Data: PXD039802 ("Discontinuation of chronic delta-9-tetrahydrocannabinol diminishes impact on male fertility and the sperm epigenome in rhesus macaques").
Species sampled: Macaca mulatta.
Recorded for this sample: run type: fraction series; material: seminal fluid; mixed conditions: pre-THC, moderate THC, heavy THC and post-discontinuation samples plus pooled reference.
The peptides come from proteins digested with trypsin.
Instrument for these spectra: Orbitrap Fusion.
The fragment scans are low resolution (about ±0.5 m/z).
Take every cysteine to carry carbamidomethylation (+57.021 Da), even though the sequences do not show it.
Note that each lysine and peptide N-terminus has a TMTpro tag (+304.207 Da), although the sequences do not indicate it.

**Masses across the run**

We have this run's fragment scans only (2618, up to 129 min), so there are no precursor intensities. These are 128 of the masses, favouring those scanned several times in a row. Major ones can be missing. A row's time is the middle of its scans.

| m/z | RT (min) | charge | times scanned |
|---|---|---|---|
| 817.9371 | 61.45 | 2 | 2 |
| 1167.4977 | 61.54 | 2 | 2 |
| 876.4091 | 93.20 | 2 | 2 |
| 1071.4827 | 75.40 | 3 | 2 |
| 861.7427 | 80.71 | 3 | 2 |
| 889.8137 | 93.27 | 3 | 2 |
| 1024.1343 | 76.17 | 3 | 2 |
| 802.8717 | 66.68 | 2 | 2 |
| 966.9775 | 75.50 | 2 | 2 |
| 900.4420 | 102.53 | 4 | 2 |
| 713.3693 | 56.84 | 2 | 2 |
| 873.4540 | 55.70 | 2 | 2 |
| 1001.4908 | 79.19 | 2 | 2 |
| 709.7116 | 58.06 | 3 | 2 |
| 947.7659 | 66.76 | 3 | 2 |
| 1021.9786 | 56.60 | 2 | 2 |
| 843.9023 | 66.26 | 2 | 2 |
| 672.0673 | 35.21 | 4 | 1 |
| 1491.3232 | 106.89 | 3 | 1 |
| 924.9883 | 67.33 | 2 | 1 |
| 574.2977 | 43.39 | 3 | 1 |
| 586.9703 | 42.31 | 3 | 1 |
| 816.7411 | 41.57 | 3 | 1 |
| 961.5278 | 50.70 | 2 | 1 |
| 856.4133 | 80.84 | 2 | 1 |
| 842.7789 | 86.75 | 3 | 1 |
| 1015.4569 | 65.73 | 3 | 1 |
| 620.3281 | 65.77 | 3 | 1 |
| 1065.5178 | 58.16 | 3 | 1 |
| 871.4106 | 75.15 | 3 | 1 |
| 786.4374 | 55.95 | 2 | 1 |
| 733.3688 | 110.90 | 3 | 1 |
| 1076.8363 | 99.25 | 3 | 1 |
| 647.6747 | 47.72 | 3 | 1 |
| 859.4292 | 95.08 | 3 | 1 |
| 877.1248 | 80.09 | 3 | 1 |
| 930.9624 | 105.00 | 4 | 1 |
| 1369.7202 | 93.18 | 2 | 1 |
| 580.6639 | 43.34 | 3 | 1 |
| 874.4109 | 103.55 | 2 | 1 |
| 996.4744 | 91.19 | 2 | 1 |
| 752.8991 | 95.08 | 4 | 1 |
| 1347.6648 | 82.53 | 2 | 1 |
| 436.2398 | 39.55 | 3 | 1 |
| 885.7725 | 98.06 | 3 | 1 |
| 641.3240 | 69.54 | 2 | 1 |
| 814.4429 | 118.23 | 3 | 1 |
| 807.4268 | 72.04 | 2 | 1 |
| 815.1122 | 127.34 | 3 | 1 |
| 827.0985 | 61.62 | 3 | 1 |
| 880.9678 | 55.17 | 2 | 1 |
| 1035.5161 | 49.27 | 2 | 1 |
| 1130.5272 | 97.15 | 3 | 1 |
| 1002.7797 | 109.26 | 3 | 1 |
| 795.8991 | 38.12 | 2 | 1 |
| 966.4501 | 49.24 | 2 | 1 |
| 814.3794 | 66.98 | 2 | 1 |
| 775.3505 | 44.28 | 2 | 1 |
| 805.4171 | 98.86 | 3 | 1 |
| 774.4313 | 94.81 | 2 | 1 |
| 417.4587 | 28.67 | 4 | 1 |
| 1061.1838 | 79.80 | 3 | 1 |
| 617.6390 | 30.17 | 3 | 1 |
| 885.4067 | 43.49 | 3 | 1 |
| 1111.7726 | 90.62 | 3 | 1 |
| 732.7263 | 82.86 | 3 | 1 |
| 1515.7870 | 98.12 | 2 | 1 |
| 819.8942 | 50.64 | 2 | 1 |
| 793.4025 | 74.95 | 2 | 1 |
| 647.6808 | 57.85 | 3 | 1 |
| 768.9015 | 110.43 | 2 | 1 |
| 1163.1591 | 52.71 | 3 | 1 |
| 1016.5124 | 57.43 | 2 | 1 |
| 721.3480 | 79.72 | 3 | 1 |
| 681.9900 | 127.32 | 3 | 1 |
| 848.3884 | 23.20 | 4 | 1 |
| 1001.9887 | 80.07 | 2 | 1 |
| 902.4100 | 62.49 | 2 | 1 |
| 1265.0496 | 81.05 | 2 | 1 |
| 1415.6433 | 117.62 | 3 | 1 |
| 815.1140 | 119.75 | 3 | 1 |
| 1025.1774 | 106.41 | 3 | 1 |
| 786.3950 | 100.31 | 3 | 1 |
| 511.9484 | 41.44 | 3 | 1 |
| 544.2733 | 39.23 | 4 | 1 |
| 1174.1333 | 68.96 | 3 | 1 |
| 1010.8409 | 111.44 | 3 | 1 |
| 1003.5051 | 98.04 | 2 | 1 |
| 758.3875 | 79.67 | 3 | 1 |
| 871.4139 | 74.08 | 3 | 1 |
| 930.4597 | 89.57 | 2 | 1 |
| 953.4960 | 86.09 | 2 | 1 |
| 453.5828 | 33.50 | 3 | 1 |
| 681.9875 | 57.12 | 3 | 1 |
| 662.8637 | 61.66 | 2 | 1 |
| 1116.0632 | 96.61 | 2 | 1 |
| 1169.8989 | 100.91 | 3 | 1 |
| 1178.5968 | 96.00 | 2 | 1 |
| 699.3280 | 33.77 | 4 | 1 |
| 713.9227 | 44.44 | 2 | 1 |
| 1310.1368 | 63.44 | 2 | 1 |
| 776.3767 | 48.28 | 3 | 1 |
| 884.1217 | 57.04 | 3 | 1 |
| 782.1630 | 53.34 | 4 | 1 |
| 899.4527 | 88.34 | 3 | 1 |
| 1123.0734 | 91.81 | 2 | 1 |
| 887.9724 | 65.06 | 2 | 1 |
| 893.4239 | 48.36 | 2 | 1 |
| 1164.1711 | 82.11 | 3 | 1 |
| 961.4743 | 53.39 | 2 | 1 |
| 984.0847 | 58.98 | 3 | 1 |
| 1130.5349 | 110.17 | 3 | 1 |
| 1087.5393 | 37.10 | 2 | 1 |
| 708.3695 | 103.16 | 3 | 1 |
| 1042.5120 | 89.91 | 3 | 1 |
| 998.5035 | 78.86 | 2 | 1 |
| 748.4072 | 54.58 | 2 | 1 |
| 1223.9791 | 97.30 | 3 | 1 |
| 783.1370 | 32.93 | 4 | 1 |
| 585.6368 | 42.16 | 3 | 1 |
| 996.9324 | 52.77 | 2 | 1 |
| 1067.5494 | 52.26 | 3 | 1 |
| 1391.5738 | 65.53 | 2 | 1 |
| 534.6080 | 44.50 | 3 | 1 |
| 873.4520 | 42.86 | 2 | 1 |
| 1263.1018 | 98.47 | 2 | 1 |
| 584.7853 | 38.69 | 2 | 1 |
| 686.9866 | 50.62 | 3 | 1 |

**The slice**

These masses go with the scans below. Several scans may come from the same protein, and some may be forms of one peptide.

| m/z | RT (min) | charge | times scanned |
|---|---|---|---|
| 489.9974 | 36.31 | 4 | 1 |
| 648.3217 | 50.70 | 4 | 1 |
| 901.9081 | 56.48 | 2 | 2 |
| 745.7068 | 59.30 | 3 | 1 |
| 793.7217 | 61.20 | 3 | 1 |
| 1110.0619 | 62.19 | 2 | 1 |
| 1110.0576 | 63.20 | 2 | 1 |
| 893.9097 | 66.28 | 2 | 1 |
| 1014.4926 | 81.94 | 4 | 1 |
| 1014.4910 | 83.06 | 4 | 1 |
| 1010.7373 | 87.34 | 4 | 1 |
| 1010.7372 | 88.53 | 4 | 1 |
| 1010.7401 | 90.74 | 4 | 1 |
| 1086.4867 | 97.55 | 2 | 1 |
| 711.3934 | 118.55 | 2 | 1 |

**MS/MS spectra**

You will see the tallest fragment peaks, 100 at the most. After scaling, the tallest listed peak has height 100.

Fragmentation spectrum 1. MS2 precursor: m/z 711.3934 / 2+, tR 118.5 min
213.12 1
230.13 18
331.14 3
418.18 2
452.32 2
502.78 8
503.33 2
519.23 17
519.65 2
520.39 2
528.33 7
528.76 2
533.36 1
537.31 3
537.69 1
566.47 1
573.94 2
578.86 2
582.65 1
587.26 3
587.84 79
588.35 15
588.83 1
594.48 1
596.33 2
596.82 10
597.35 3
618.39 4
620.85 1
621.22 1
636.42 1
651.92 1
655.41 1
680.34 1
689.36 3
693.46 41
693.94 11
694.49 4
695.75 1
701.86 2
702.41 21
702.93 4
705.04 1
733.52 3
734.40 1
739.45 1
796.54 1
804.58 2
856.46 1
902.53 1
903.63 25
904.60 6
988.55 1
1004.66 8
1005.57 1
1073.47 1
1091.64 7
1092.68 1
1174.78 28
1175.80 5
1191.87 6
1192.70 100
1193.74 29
First choice: EVTVAVTSTPN (almost certain)
Protein: Protein-glutamine gamma-glutamyltransferase 4 (TGM4, A0A5F8AHV0)
What each peak is:
y2 230.13
y3 331.14
y5 519.23
y6 618.39
y7 689.36
precursor-H2O^2 702.41
b4 733.52
b4 13C 734.40
b5 804.58
b6 903.63
b6 13C 904.60
b7 1004.66
b7 13C 1005.57
b8 1091.64
b8 13C 1092.68
b9-H2O 1174.78
b9-H2O 13C 1175.80
b9 1192.70
b9 13C 1193.74

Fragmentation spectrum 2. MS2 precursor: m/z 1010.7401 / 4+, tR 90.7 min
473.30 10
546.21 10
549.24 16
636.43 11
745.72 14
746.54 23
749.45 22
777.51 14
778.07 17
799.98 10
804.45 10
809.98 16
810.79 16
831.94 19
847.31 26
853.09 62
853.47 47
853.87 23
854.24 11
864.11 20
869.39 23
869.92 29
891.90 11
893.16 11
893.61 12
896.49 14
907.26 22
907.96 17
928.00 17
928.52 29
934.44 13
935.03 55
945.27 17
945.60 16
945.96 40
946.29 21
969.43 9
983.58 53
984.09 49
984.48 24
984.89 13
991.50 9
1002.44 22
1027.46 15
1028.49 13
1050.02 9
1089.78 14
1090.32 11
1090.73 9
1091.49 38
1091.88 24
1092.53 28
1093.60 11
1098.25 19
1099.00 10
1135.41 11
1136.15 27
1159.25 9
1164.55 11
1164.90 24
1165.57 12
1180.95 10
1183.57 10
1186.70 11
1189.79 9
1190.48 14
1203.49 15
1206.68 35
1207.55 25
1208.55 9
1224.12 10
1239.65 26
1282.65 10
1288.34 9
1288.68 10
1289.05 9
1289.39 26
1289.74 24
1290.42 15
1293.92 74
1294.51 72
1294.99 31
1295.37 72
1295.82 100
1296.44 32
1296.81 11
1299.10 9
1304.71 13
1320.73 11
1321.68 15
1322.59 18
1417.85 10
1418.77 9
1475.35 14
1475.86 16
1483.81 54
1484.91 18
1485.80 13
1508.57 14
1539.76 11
First choice: EDTVFMPDEDERKEYILN(deam)DTGCHYVGAAR (about even); alternatively EDTVFMPDEDERKEYILNDTGCHYVGAAR as its M+1 isotope (about even)
Protein: Protein-glutamine gamma-glutamyltransferase 4 (TGM4, A0A5F8AHV0)
What each peak is (first sequence):
y5 473.30
y6 636.43
b4 749.45
y19^3 853.47
b5 896.49
b18^3 945.96
b19^3 984.09
y10 1091.49
y11 1206.68
y11 13C 1207.55
b8 1239.65
y12 1321.68
b19^2 1475.35
b10 1483.81
b10 13C 1484.91

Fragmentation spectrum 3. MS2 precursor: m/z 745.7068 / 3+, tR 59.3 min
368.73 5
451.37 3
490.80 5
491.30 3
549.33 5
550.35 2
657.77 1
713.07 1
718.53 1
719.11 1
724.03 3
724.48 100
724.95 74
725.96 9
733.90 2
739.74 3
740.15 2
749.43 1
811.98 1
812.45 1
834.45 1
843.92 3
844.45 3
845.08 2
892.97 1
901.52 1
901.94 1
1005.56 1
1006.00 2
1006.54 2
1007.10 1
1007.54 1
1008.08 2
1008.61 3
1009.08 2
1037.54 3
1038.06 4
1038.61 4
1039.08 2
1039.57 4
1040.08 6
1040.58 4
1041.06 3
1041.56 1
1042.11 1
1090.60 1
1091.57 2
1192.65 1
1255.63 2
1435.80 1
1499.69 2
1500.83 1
First choice: EDTVFM(ox)PDEDERK (highly likely)
Protein: Protein-glutamine gamma-glutamyltransferase 4 (TGM4, A0A5F8AHV0)
What each peak is:
y3^2 368.73
y1 451.37
b2 549.33
b2 13C 550.35
precursor-H2O^3 739.74
y11^2 843.92

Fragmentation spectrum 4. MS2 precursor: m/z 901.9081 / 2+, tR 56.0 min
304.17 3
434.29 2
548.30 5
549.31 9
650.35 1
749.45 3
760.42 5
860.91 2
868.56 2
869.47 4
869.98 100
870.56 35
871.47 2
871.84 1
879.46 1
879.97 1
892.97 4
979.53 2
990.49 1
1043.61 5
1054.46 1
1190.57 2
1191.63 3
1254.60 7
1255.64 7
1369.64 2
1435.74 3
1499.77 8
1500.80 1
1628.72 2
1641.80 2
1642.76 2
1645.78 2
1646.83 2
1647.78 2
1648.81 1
First choice: EDTVFM(ox)PDEDER (almost certain)
Protein: Protein-glutamine gamma-glutamyltransferase 4 (TGM4, A0A5F8AHV0)
What each peak is:
y2 304.17
b1 434.29
y4 548.30
b2 549.31
b3 650.35
b4 749.45
y6 760.42
a5 868.56
precursor-H2O^2 892.97
b6 1043.61
y10 1254.60
b8 1255.64
y11 1369.64
b10 1499.77
b10 13C 1500.80
b11 1628.72

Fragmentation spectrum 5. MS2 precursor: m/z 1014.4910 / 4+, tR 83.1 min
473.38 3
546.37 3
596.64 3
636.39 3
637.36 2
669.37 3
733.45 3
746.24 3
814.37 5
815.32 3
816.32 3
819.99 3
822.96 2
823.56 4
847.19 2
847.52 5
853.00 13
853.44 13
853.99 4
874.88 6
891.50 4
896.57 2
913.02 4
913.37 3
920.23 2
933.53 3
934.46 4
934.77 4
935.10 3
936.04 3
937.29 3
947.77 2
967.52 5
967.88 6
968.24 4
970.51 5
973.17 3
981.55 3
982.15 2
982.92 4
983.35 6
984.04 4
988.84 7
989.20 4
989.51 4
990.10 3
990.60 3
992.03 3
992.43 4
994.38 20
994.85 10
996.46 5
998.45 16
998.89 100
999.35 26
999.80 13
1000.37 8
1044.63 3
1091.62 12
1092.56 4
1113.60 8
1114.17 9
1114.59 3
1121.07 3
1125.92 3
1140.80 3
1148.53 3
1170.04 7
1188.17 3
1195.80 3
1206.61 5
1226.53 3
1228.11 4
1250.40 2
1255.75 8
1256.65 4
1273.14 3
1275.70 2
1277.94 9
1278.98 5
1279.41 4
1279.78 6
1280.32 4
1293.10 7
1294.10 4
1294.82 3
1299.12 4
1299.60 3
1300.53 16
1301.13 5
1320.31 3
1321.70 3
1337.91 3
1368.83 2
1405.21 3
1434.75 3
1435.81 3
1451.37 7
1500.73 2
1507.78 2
First choice: EDTVFM(ox)PDEDERKEYILNDTGCHYVGAAR (highly likely)
Protein: Protein-glutamine gamma-glutamyltransferase 4 (TGM4, A0A5F8AHV0)
What each peak is:
y5 473.38
y6 636.39
y19^3 853.00
b5 896.57
y8 933.53
y23-H2O^3 998.89
y10 1091.62
y10 13C 1092.56
y11 1206.61
b8 1255.75
b8 13C 1256.65

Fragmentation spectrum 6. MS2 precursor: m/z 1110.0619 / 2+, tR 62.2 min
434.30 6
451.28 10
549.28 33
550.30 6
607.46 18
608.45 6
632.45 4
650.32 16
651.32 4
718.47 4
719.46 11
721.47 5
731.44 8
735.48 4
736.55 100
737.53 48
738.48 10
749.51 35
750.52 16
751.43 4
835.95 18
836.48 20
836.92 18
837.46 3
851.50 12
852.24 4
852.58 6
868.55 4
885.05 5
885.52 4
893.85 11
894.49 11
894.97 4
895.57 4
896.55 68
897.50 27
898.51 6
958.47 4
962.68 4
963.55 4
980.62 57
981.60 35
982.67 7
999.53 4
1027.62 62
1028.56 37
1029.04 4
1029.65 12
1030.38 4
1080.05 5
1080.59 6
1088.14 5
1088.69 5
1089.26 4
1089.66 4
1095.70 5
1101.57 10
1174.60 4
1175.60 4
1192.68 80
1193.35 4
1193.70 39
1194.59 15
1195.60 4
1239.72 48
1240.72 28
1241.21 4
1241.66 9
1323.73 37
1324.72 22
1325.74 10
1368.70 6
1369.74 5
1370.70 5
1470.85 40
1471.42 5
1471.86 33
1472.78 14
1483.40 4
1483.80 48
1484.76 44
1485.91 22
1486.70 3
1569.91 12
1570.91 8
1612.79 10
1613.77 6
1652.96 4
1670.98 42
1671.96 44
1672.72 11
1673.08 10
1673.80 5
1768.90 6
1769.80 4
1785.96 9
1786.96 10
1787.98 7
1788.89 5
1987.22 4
Against scan 3, the neutral mass is about 15.99 Da lighter. Shared peaks include that scan's b2 and y1. Moved by the same mass, divided by the ion's charge: that scan's y11^2 to 835.95.
First choice: EDTVFMPDEDERK (almost certain)
Protein: Protein-glutamine gamma-glutamyltransferase 4 (TGM4, A0A5F8AHV0)
What each peak is:
b1 434.30
y1 451.28
b2 549.28
b2 13C 550.30
y2 607.46
y2 13C 608.45
b3-H2O 632.45
b3 650.32
b3 13C 651.32
y3-H2O 718.47
y3-NH3 719.46
a4 721.47
b4-H2O 731.44
y3 736.55
y3 13C 737.53
b4 749.51
b4 13C 750.52
y11^2 835.95
y4 851.50
a5 868.55
y12^2 893.85
b5 896.55
b5 13C 897.50
y5-H2O 962.68
y5 980.62
y5 13C 981.60
b6 1027.62
b6 13C 1028.56
y6 1095.70
y7-H2O 1174.60
y7-NH3 1175.60
y7 1192.68
b8 1239.72
b8 13C 1240.72
y8 1323.73
y8 13C 1324.72
b9 1368.70
b9 13C 1369.74
y9 1470.85
b10 1483.80
b10 13C 1484.76
y10 1569.91
y10 13C 1570.91
b11 1612.79
b11 13C 1613.77
y11-H2O 1652.96
y11 1670.98
y11 13C 1671.96
y12 1785.96
y12 13C 1786.96

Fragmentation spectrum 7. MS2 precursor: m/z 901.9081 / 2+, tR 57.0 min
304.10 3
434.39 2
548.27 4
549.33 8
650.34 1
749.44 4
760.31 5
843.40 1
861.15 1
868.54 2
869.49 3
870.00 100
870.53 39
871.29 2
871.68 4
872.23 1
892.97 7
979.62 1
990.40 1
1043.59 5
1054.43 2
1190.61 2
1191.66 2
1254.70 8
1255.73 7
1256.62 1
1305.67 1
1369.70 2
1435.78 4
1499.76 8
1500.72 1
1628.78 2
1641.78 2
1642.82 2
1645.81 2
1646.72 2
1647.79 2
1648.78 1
Same precursor as scan 4. Recurring here: scan 4's b4, b6, b10, b11, y2, y4, y6 and y10.
First choice: EDTVFM(ox)PDEDER (almost certain)
Protein: Protein-glutamine gamma-glutamyltransferase 4 (TGM4, A0A5F8AHV0)
What each peak is:
y2 304.10
y4 548.27
b2 549.33
b4 749.44
y6 760.31
precursor-H2O^2 892.97
b6 1043.59
y10 1254.70
b10 1499.76
b10 13C 1500.72
b11 1628.78

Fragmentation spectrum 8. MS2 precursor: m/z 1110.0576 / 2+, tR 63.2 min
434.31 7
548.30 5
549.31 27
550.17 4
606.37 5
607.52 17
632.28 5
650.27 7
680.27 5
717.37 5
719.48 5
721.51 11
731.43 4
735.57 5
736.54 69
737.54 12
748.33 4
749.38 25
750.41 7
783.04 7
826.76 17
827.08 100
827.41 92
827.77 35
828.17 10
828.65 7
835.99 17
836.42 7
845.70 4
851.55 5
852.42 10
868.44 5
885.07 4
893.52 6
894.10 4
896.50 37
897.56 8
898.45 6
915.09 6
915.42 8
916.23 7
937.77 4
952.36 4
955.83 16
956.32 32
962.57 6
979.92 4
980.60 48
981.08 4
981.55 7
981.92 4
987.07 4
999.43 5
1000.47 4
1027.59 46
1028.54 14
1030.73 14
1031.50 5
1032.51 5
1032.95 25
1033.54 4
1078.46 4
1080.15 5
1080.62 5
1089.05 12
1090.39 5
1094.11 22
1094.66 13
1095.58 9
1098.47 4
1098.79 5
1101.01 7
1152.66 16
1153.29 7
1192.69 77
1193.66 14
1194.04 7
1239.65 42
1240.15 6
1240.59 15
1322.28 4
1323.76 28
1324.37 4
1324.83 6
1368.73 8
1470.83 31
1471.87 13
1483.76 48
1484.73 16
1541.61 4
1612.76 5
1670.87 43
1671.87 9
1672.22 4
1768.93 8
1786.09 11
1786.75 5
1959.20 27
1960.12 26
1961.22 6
Same precursor as scan 6. The peaks in common include scan 6's y5, y7, y8, y9, y11, y11^2, y12 and y12^2.
First choice: EDTVFMPDEDERK (almost certain)
Protein: Protein-glutamine gamma-glutamyltransferase 4 (TGM4, A0A5F8AHV0)
What each peak is:
b1 434.31
y6^2 548.30
b2 549.31
b2 13C 550.17
y2 607.52
b3 650.27
y3-NH3 719.48
a4 721.51
b4-H2O 731.43
y3 736.54
y3 13C 737.54
b4 749.38
b4 13C 750.41
y11-H2O^2 827.08
y11^2 835.99
y4 851.55
y12^2 893.52
b5 896.50
b5 13C 897.56
y5-H2O 962.57
y5 980.60
b6 1027.59
b6 13C 1028.54
y7 1192.69
y7 13C 1193.66
b8 1239.65
y8 1323.76
b9 1368.73
y9 1470.83
y9 13C 1471.87
b10 1483.76
b10 13C 1484.73
b11 1612.76
y11 1670.87
y11 13C 1671.87
b12 or y12-NH3 1768.93
y12 1786.09

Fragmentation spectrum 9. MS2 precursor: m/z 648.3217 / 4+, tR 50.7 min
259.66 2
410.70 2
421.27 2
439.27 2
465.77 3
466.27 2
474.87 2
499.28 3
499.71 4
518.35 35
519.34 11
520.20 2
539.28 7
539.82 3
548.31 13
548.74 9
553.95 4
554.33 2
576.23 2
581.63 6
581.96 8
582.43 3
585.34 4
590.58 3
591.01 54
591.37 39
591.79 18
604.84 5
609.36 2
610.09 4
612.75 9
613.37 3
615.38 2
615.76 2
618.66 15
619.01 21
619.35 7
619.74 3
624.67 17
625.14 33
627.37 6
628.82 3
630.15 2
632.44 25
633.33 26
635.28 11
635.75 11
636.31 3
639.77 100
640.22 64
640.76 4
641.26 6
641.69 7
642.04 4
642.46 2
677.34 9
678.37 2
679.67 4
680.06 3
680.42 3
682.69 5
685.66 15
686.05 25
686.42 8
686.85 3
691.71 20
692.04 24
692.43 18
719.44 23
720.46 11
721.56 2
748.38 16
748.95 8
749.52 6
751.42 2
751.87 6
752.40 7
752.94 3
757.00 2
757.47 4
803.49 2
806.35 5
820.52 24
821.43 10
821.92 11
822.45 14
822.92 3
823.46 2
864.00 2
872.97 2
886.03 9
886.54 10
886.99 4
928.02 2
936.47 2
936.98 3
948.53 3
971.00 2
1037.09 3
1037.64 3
First choice: Q(deam)ENAVSHHTGEFQTSNPVFR (about even); alternatively QEN(deam)AVSHHTGEFQTSNPVFR (about even)
The fragments leave the site open.
Protein: Protein-glutamine gamma-glutamyltransferase 4 (TGM4, A0A5F8AHV0)
What each peak is (first sequence):
y3 421.27
y4 518.35
y4 13C 519.34
y9^2 or b12^3 548.31
b13^3 591.01
y10^2 612.75
y5 632.44
b3 677.34
b3 13C 678.37
b16^3 or y12^2 691.71
y6 719.44
y6 13C 720.46
b4 or b11^2 748.38
y7-NH3 803.49
y7 820.52
y7 13C 821.43
b12^2 821.92
b13^2 886.03
y8 948.53
b16^2 1037.09

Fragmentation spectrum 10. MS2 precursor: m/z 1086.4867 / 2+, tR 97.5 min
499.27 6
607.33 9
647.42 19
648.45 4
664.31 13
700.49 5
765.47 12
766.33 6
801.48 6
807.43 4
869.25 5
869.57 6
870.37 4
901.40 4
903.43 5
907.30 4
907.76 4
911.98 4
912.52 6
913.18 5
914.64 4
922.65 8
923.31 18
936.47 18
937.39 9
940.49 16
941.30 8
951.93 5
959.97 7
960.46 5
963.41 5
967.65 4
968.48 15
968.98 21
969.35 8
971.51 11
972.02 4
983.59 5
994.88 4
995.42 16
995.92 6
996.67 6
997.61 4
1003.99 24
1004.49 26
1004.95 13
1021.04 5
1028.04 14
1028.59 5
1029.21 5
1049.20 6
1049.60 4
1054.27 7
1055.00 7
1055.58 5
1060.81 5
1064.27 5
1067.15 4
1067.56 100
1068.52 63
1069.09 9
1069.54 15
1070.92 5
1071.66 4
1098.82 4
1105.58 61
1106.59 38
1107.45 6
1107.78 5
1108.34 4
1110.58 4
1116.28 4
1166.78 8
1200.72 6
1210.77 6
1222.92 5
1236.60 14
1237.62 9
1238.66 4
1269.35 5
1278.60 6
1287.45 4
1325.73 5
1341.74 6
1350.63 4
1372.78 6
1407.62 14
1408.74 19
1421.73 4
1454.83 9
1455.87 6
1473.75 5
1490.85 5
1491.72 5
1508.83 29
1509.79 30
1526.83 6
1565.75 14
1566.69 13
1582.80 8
First choice: QDVCEMPNETGPCLAF (almost certain)
Protein: Eppin (EPPIN, Q9BDL1)
What each peak is:
y5 607.33
b3 647.42
b3 13C 648.45
y6 664.31
y7 765.47
y7 13C 766.33
b4 807.43
b5 936.47
b5 13C 937.39
b6-H2O 1049.60
b6 1067.56
b6 13C 1068.52
y10 1105.58
y10 13C 1106.59
y11 1236.60
y11 13C 1237.62
b8 1278.60
b9 1407.62
b10-NH3 1491.72
b10 1508.83
b10 13C 1509.79
b11 1565.75
b11 13C 1566.69

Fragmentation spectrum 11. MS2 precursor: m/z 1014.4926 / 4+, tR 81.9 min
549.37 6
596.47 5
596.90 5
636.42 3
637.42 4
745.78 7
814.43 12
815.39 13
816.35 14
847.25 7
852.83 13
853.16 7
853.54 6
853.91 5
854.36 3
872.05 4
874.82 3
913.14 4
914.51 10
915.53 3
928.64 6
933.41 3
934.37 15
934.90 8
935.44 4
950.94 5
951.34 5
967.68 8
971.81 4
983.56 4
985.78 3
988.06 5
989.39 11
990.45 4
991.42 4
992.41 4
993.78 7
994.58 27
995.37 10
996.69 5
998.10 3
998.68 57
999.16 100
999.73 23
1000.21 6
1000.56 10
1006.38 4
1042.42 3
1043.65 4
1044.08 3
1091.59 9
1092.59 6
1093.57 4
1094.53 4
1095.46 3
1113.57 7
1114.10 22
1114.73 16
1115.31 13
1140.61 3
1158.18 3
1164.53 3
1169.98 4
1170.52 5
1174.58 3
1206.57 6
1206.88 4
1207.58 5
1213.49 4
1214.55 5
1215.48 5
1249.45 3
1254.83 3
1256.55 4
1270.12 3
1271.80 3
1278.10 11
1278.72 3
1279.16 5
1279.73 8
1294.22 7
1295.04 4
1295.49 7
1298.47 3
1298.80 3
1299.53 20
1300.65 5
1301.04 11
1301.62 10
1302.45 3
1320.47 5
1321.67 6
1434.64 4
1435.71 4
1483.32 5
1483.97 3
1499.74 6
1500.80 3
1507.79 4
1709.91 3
The same precursor as scan 5. The peaks in common include scan 5's y6, y8, y10, y11 and y19^3.
First choice: EDTVFM(ox)PDEDERKEYILNDTGCHYVGAAR (highly likely)
Protein: Protein-glutamine gamma-glutamyltransferase 4 (TGM4, A0A5F8AHV0)
What each peak is:
b2 549.37
y6 636.42
y19^3 852.83
y8 933.41
y21^3 934.37
y23-H2O^3 999.16
b6 1043.65
y10 1091.59
y10 13C 1092.59
b7 1140.61
y11 1206.57
y19^2 1278.72
y12 1320.47
b10 1499.74
b10 13C 1500.80
y15 1709.91

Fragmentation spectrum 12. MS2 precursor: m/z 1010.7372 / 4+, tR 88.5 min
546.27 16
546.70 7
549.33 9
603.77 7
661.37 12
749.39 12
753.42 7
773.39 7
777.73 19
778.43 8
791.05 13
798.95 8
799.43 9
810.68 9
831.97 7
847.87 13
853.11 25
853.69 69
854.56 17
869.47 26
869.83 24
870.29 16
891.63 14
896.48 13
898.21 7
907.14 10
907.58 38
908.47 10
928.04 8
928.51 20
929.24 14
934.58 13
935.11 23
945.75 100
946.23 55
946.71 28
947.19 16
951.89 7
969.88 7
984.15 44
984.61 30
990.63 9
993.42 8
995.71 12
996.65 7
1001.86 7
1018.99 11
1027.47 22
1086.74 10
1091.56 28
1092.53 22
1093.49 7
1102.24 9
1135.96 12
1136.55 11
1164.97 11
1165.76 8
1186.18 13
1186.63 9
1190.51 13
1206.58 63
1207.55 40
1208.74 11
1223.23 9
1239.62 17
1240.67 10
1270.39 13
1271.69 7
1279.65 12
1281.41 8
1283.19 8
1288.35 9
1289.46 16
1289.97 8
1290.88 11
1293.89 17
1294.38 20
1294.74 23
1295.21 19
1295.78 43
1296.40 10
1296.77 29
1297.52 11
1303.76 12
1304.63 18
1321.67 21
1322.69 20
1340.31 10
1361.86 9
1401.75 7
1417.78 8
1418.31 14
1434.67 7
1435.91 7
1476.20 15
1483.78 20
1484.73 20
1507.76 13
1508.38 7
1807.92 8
Relative to scan 5, the neutral mass is about 15.02 Da lighter. The peaks in common include that scan's b5, y10 and y11.
First choice: EDTVFMPDEDERKEYILN(deam)DTGCHYVGAAR (almost certain)
Protein: Protein-glutamine gamma-glutamyltransferase 4 (TGM4, A0A5F8AHV0)
What each peak is:
b2 549.33
y11^2 603.77
y12^2 661.37
b4 749.39
y7 773.39
b15^3 831.97
b5 896.48
b17^3 907.58
b18^3 945.75
b19^3 984.15
y9 990.63
b6 1027.47
y10 1091.56
y10 13C 1092.53
y17^2 1136.55
y11 1206.58
y11 13C 1207.55
b25^3 1223.23
b8 1239.62
b8 13C 1240.67
b16^2 1303.76
y12-NH3 1304.63
y12 1321.67
y12 13C 1322.69
y13 1434.67
b10 1483.78
b10 13C 1484.73

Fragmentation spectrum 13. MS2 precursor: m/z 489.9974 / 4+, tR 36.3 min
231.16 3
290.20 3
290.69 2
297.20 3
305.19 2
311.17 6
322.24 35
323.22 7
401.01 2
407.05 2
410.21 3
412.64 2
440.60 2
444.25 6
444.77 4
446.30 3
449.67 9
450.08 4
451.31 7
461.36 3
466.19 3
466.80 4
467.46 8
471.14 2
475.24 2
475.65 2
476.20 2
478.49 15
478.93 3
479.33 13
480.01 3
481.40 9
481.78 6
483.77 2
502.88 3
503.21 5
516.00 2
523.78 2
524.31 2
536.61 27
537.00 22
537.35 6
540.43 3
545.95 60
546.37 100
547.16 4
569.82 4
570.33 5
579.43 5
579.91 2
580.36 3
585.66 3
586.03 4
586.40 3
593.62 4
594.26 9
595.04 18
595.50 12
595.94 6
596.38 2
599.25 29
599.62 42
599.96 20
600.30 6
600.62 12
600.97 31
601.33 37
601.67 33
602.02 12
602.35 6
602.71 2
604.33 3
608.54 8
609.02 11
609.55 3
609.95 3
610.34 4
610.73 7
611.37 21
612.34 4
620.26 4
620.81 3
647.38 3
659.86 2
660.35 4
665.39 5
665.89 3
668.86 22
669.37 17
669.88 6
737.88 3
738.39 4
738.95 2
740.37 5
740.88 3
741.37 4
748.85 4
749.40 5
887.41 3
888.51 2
First choice: RCPTIREECEFR (almost certain)
Protein: Eppin (EPPIN, Q9BDL1)
What each peak is:
y2 322.24
b8^3 449.67
y3 451.31
b1 461.36
b10^3 546.37
y4-NH3 594.26
b11^3 595.04
y4 611.37
y4 13C 612.34
y10^2 668.86

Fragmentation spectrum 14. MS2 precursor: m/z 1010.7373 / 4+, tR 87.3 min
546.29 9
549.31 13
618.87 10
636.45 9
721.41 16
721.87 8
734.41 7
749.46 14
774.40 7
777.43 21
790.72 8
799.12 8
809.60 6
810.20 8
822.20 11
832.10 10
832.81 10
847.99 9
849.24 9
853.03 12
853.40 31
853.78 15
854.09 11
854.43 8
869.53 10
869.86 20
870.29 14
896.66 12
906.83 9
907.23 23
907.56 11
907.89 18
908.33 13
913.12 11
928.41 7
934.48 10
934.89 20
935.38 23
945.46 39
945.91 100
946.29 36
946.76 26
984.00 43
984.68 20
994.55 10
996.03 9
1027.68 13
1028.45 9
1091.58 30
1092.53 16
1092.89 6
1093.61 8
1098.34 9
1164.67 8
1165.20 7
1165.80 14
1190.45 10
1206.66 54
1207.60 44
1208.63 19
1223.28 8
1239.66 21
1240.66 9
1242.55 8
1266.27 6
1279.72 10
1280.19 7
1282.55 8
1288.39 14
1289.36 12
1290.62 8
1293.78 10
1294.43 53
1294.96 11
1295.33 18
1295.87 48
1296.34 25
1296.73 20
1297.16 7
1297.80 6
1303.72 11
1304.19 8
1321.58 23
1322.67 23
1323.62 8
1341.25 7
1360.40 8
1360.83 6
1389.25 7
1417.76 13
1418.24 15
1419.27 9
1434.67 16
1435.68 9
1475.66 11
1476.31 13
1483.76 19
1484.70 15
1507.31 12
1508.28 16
Same precursor as scan 12. The peaks in common include that scan's b10, b16^2, b18^3, b19^3, y10, y11, y12 and y13.
First choice: EDTVFMPDEDERKEYILN(deam)DTGCHYVGAAR (highly likely)
Protein: Protein-glutamine gamma-glutamyltransferase 4 (TGM4, A0A5F8AHV0)
What each peak is:
b2 549.31
y6 636.45
b4 749.46
y14^2 774.40
y19^3 853.40
b18^3 945.91
b19^3 984.00
y10 1091.58
y10 13C 1092.53
y27^3 1164.67
b14^2 1165.80
y11 1206.66
y11 13C 1207.60
b8 1239.66
b8 13C 1240.66
b16^2 1303.72
y12 1321.58
y12 13C 1322.67
b17^2 1360.40
b18^2 or y13-NH3 1417.76
y13 1434.67
y13 13C 1435.68
b10 1483.76
b10 13C 1484.70
y23^2 1507.31

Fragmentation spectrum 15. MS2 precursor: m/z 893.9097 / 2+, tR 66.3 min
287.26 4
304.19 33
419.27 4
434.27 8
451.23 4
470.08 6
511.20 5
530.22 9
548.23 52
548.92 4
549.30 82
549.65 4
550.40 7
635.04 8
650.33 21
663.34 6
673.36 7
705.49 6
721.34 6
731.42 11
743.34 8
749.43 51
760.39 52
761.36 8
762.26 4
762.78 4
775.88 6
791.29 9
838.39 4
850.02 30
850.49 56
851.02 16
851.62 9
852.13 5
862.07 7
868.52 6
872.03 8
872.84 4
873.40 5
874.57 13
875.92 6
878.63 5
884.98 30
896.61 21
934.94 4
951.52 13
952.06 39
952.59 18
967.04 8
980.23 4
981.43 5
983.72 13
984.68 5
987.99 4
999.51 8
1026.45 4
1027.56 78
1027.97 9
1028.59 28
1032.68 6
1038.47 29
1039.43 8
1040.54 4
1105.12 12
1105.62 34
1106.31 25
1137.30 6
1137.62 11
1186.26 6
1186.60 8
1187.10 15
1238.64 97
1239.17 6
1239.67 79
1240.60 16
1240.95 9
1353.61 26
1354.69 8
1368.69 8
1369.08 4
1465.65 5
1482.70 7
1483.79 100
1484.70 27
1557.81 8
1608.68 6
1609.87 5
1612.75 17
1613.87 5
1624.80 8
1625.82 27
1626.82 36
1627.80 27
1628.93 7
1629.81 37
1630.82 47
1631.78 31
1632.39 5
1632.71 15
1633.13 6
Against scan 4, this peptide measures about 16.00 Da lighter. The peaks in common include scan 4's b1, b2, b3, b4, y2, y4 and y6. Moved by the same mass: that scan's b6 to 1027.56, b10 to 1483.79, b11 to 1612.75, y10 to 1238.64, y11 to 1353.61.
First choice: EDTVFMPDEDER (almost certain)
Protein: Protein-glutamine gamma-glutamyltransferase 4 (TGM4, A0A5F8AHV0)
What each peak is:
y2-NH3 287.26
y2 304.19
y3 419.27
b1 434.27
y4-H2O 530.22
y4 548.23
b2 549.30
b3 650.33
y5 663.34
b4-H2O 731.42
y6-NH3 743.34
b4 749.43
y6 760.39
y6 13C 761.36
a5 868.52
y7-H2O 873.40
b5-H2O 878.63
precursor-H2O^2 884.98
b5 896.61
a6 999.51
b6 1027.56
y8 1038.47
y8 13C 1039.43
y9 1137.62
y10 1238.64
y11 1353.61
y11 13C 1354.69
b9 1368.69
b10-H2O 1465.65
b10 1483.79
b10 13C 1484.70
b11 1612.75
b11 13C 1613.87

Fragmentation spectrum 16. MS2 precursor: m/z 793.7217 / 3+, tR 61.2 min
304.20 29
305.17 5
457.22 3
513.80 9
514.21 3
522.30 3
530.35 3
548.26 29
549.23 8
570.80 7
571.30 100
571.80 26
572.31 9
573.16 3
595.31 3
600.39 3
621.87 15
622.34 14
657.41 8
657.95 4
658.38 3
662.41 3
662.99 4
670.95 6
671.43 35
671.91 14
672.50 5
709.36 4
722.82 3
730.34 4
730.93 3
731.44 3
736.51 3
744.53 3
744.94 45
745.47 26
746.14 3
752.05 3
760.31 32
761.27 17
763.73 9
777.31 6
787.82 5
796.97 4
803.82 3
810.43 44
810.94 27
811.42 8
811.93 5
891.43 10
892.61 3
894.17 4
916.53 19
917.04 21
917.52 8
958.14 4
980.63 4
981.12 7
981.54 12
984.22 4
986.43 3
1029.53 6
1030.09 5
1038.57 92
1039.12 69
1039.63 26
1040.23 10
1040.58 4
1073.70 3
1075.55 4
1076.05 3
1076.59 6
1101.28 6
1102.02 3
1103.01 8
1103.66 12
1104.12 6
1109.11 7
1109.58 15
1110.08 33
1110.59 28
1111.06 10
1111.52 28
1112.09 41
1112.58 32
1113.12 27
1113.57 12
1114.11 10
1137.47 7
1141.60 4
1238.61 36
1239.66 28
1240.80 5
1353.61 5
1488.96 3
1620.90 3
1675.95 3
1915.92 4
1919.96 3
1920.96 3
Relative to scan 15, the neutral mass is about 592.34 Da heavier. Shared peaks include that scan's y2, y4, y6, y9, y10 and y11. Shifted by that mass: that scan's b2 to 1141.60 (b4 here), b5 to 1488.96 (b7 here).
First choice: CKEDTVFMPDEDER (almost certain)
Protein: Protein-glutamine gamma-glutamyltransferase 4 (TGM4, A0A5F8AHV0)
What each peak is:
y2 304.20
b3^2 513.80
y4-H2O 530.35
y4 548.26
y4 13C 549.23
b4^2 571.30
b5^2 621.87
b6^2 671.43
b7^2 744.94
y6 760.31
y6 13C 761.27
b8^2 810.43
y7 891.43
y7 13C 892.61
b10^2 916.53
y13^2 958.14
b11^2 981.12
b12-H2O^2 1029.53
b12^2 or y8 1038.57
b13^2 1103.01
y9 1137.47
b4 1141.60
y10 1238.61
y10 13C 1239.66
y11 1353.61
b7 1488.96

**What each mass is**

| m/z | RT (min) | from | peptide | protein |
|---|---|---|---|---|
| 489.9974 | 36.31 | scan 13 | RCPTIREECEFR | EPPIN |
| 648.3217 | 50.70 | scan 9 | Q(deam)ENAVSHHTGEFQTSNPVFR (site uncertain) | TGM4 |
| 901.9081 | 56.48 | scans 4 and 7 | EDTVFM(ox)PDEDER | TGM4 |
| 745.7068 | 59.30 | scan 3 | EDTVFM(ox)PDEDERK | TGM4 |
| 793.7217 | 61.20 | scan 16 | CKEDTVFMPDEDER | TGM4 |
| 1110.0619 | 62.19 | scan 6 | EDTVFMPDEDERK | TGM4 |
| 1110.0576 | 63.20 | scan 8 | EDTVFMPDEDERK | TGM4 |
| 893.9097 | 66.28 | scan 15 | EDTVFMPDEDER | TGM4 |
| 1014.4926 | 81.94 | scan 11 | EDTVFM(ox)PDEDERKEYILNDTGCHYVGAAR | TGM4 |
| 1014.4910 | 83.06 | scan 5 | EDTVFM(ox)PDEDERKEYILNDTGCHYVGAAR | TGM4 |
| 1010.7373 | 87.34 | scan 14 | EDTVFMPDEDERKEYILN(deam)DTGCHYVGAAR | TGM4 |
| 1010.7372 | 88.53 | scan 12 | EDTVFMPDEDERKEYILN(deam)DTGCHYVGAAR | TGM4 |
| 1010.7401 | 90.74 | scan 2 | EDTVFMPDEDERKEYILN(deam)DTGCHYVGAAR (modification uncertain) | TGM4 |
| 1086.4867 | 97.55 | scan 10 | QDVCEMPNETGPCLAF | EPPIN |
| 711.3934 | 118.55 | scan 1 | EVTVAVTSTPN | TGM4 |

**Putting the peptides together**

- Scans 1, 2, 3, 4, 5, 6, 7, 8, 9, 11, 12, 14, 15 and 16: 6 peptides of Protein-glutamine gamma-glutamyltransferase 4 (TGM4, A0A5F8AHV0). These scans cover residues 18-37, 100-110 and 142-172 of its 684 residues.
- Scans 10 and 13: 2 peptides of Eppin (EPPIN, Q9BDL1). These scans cover residues 32-43 and 74-89 of its 133 residues.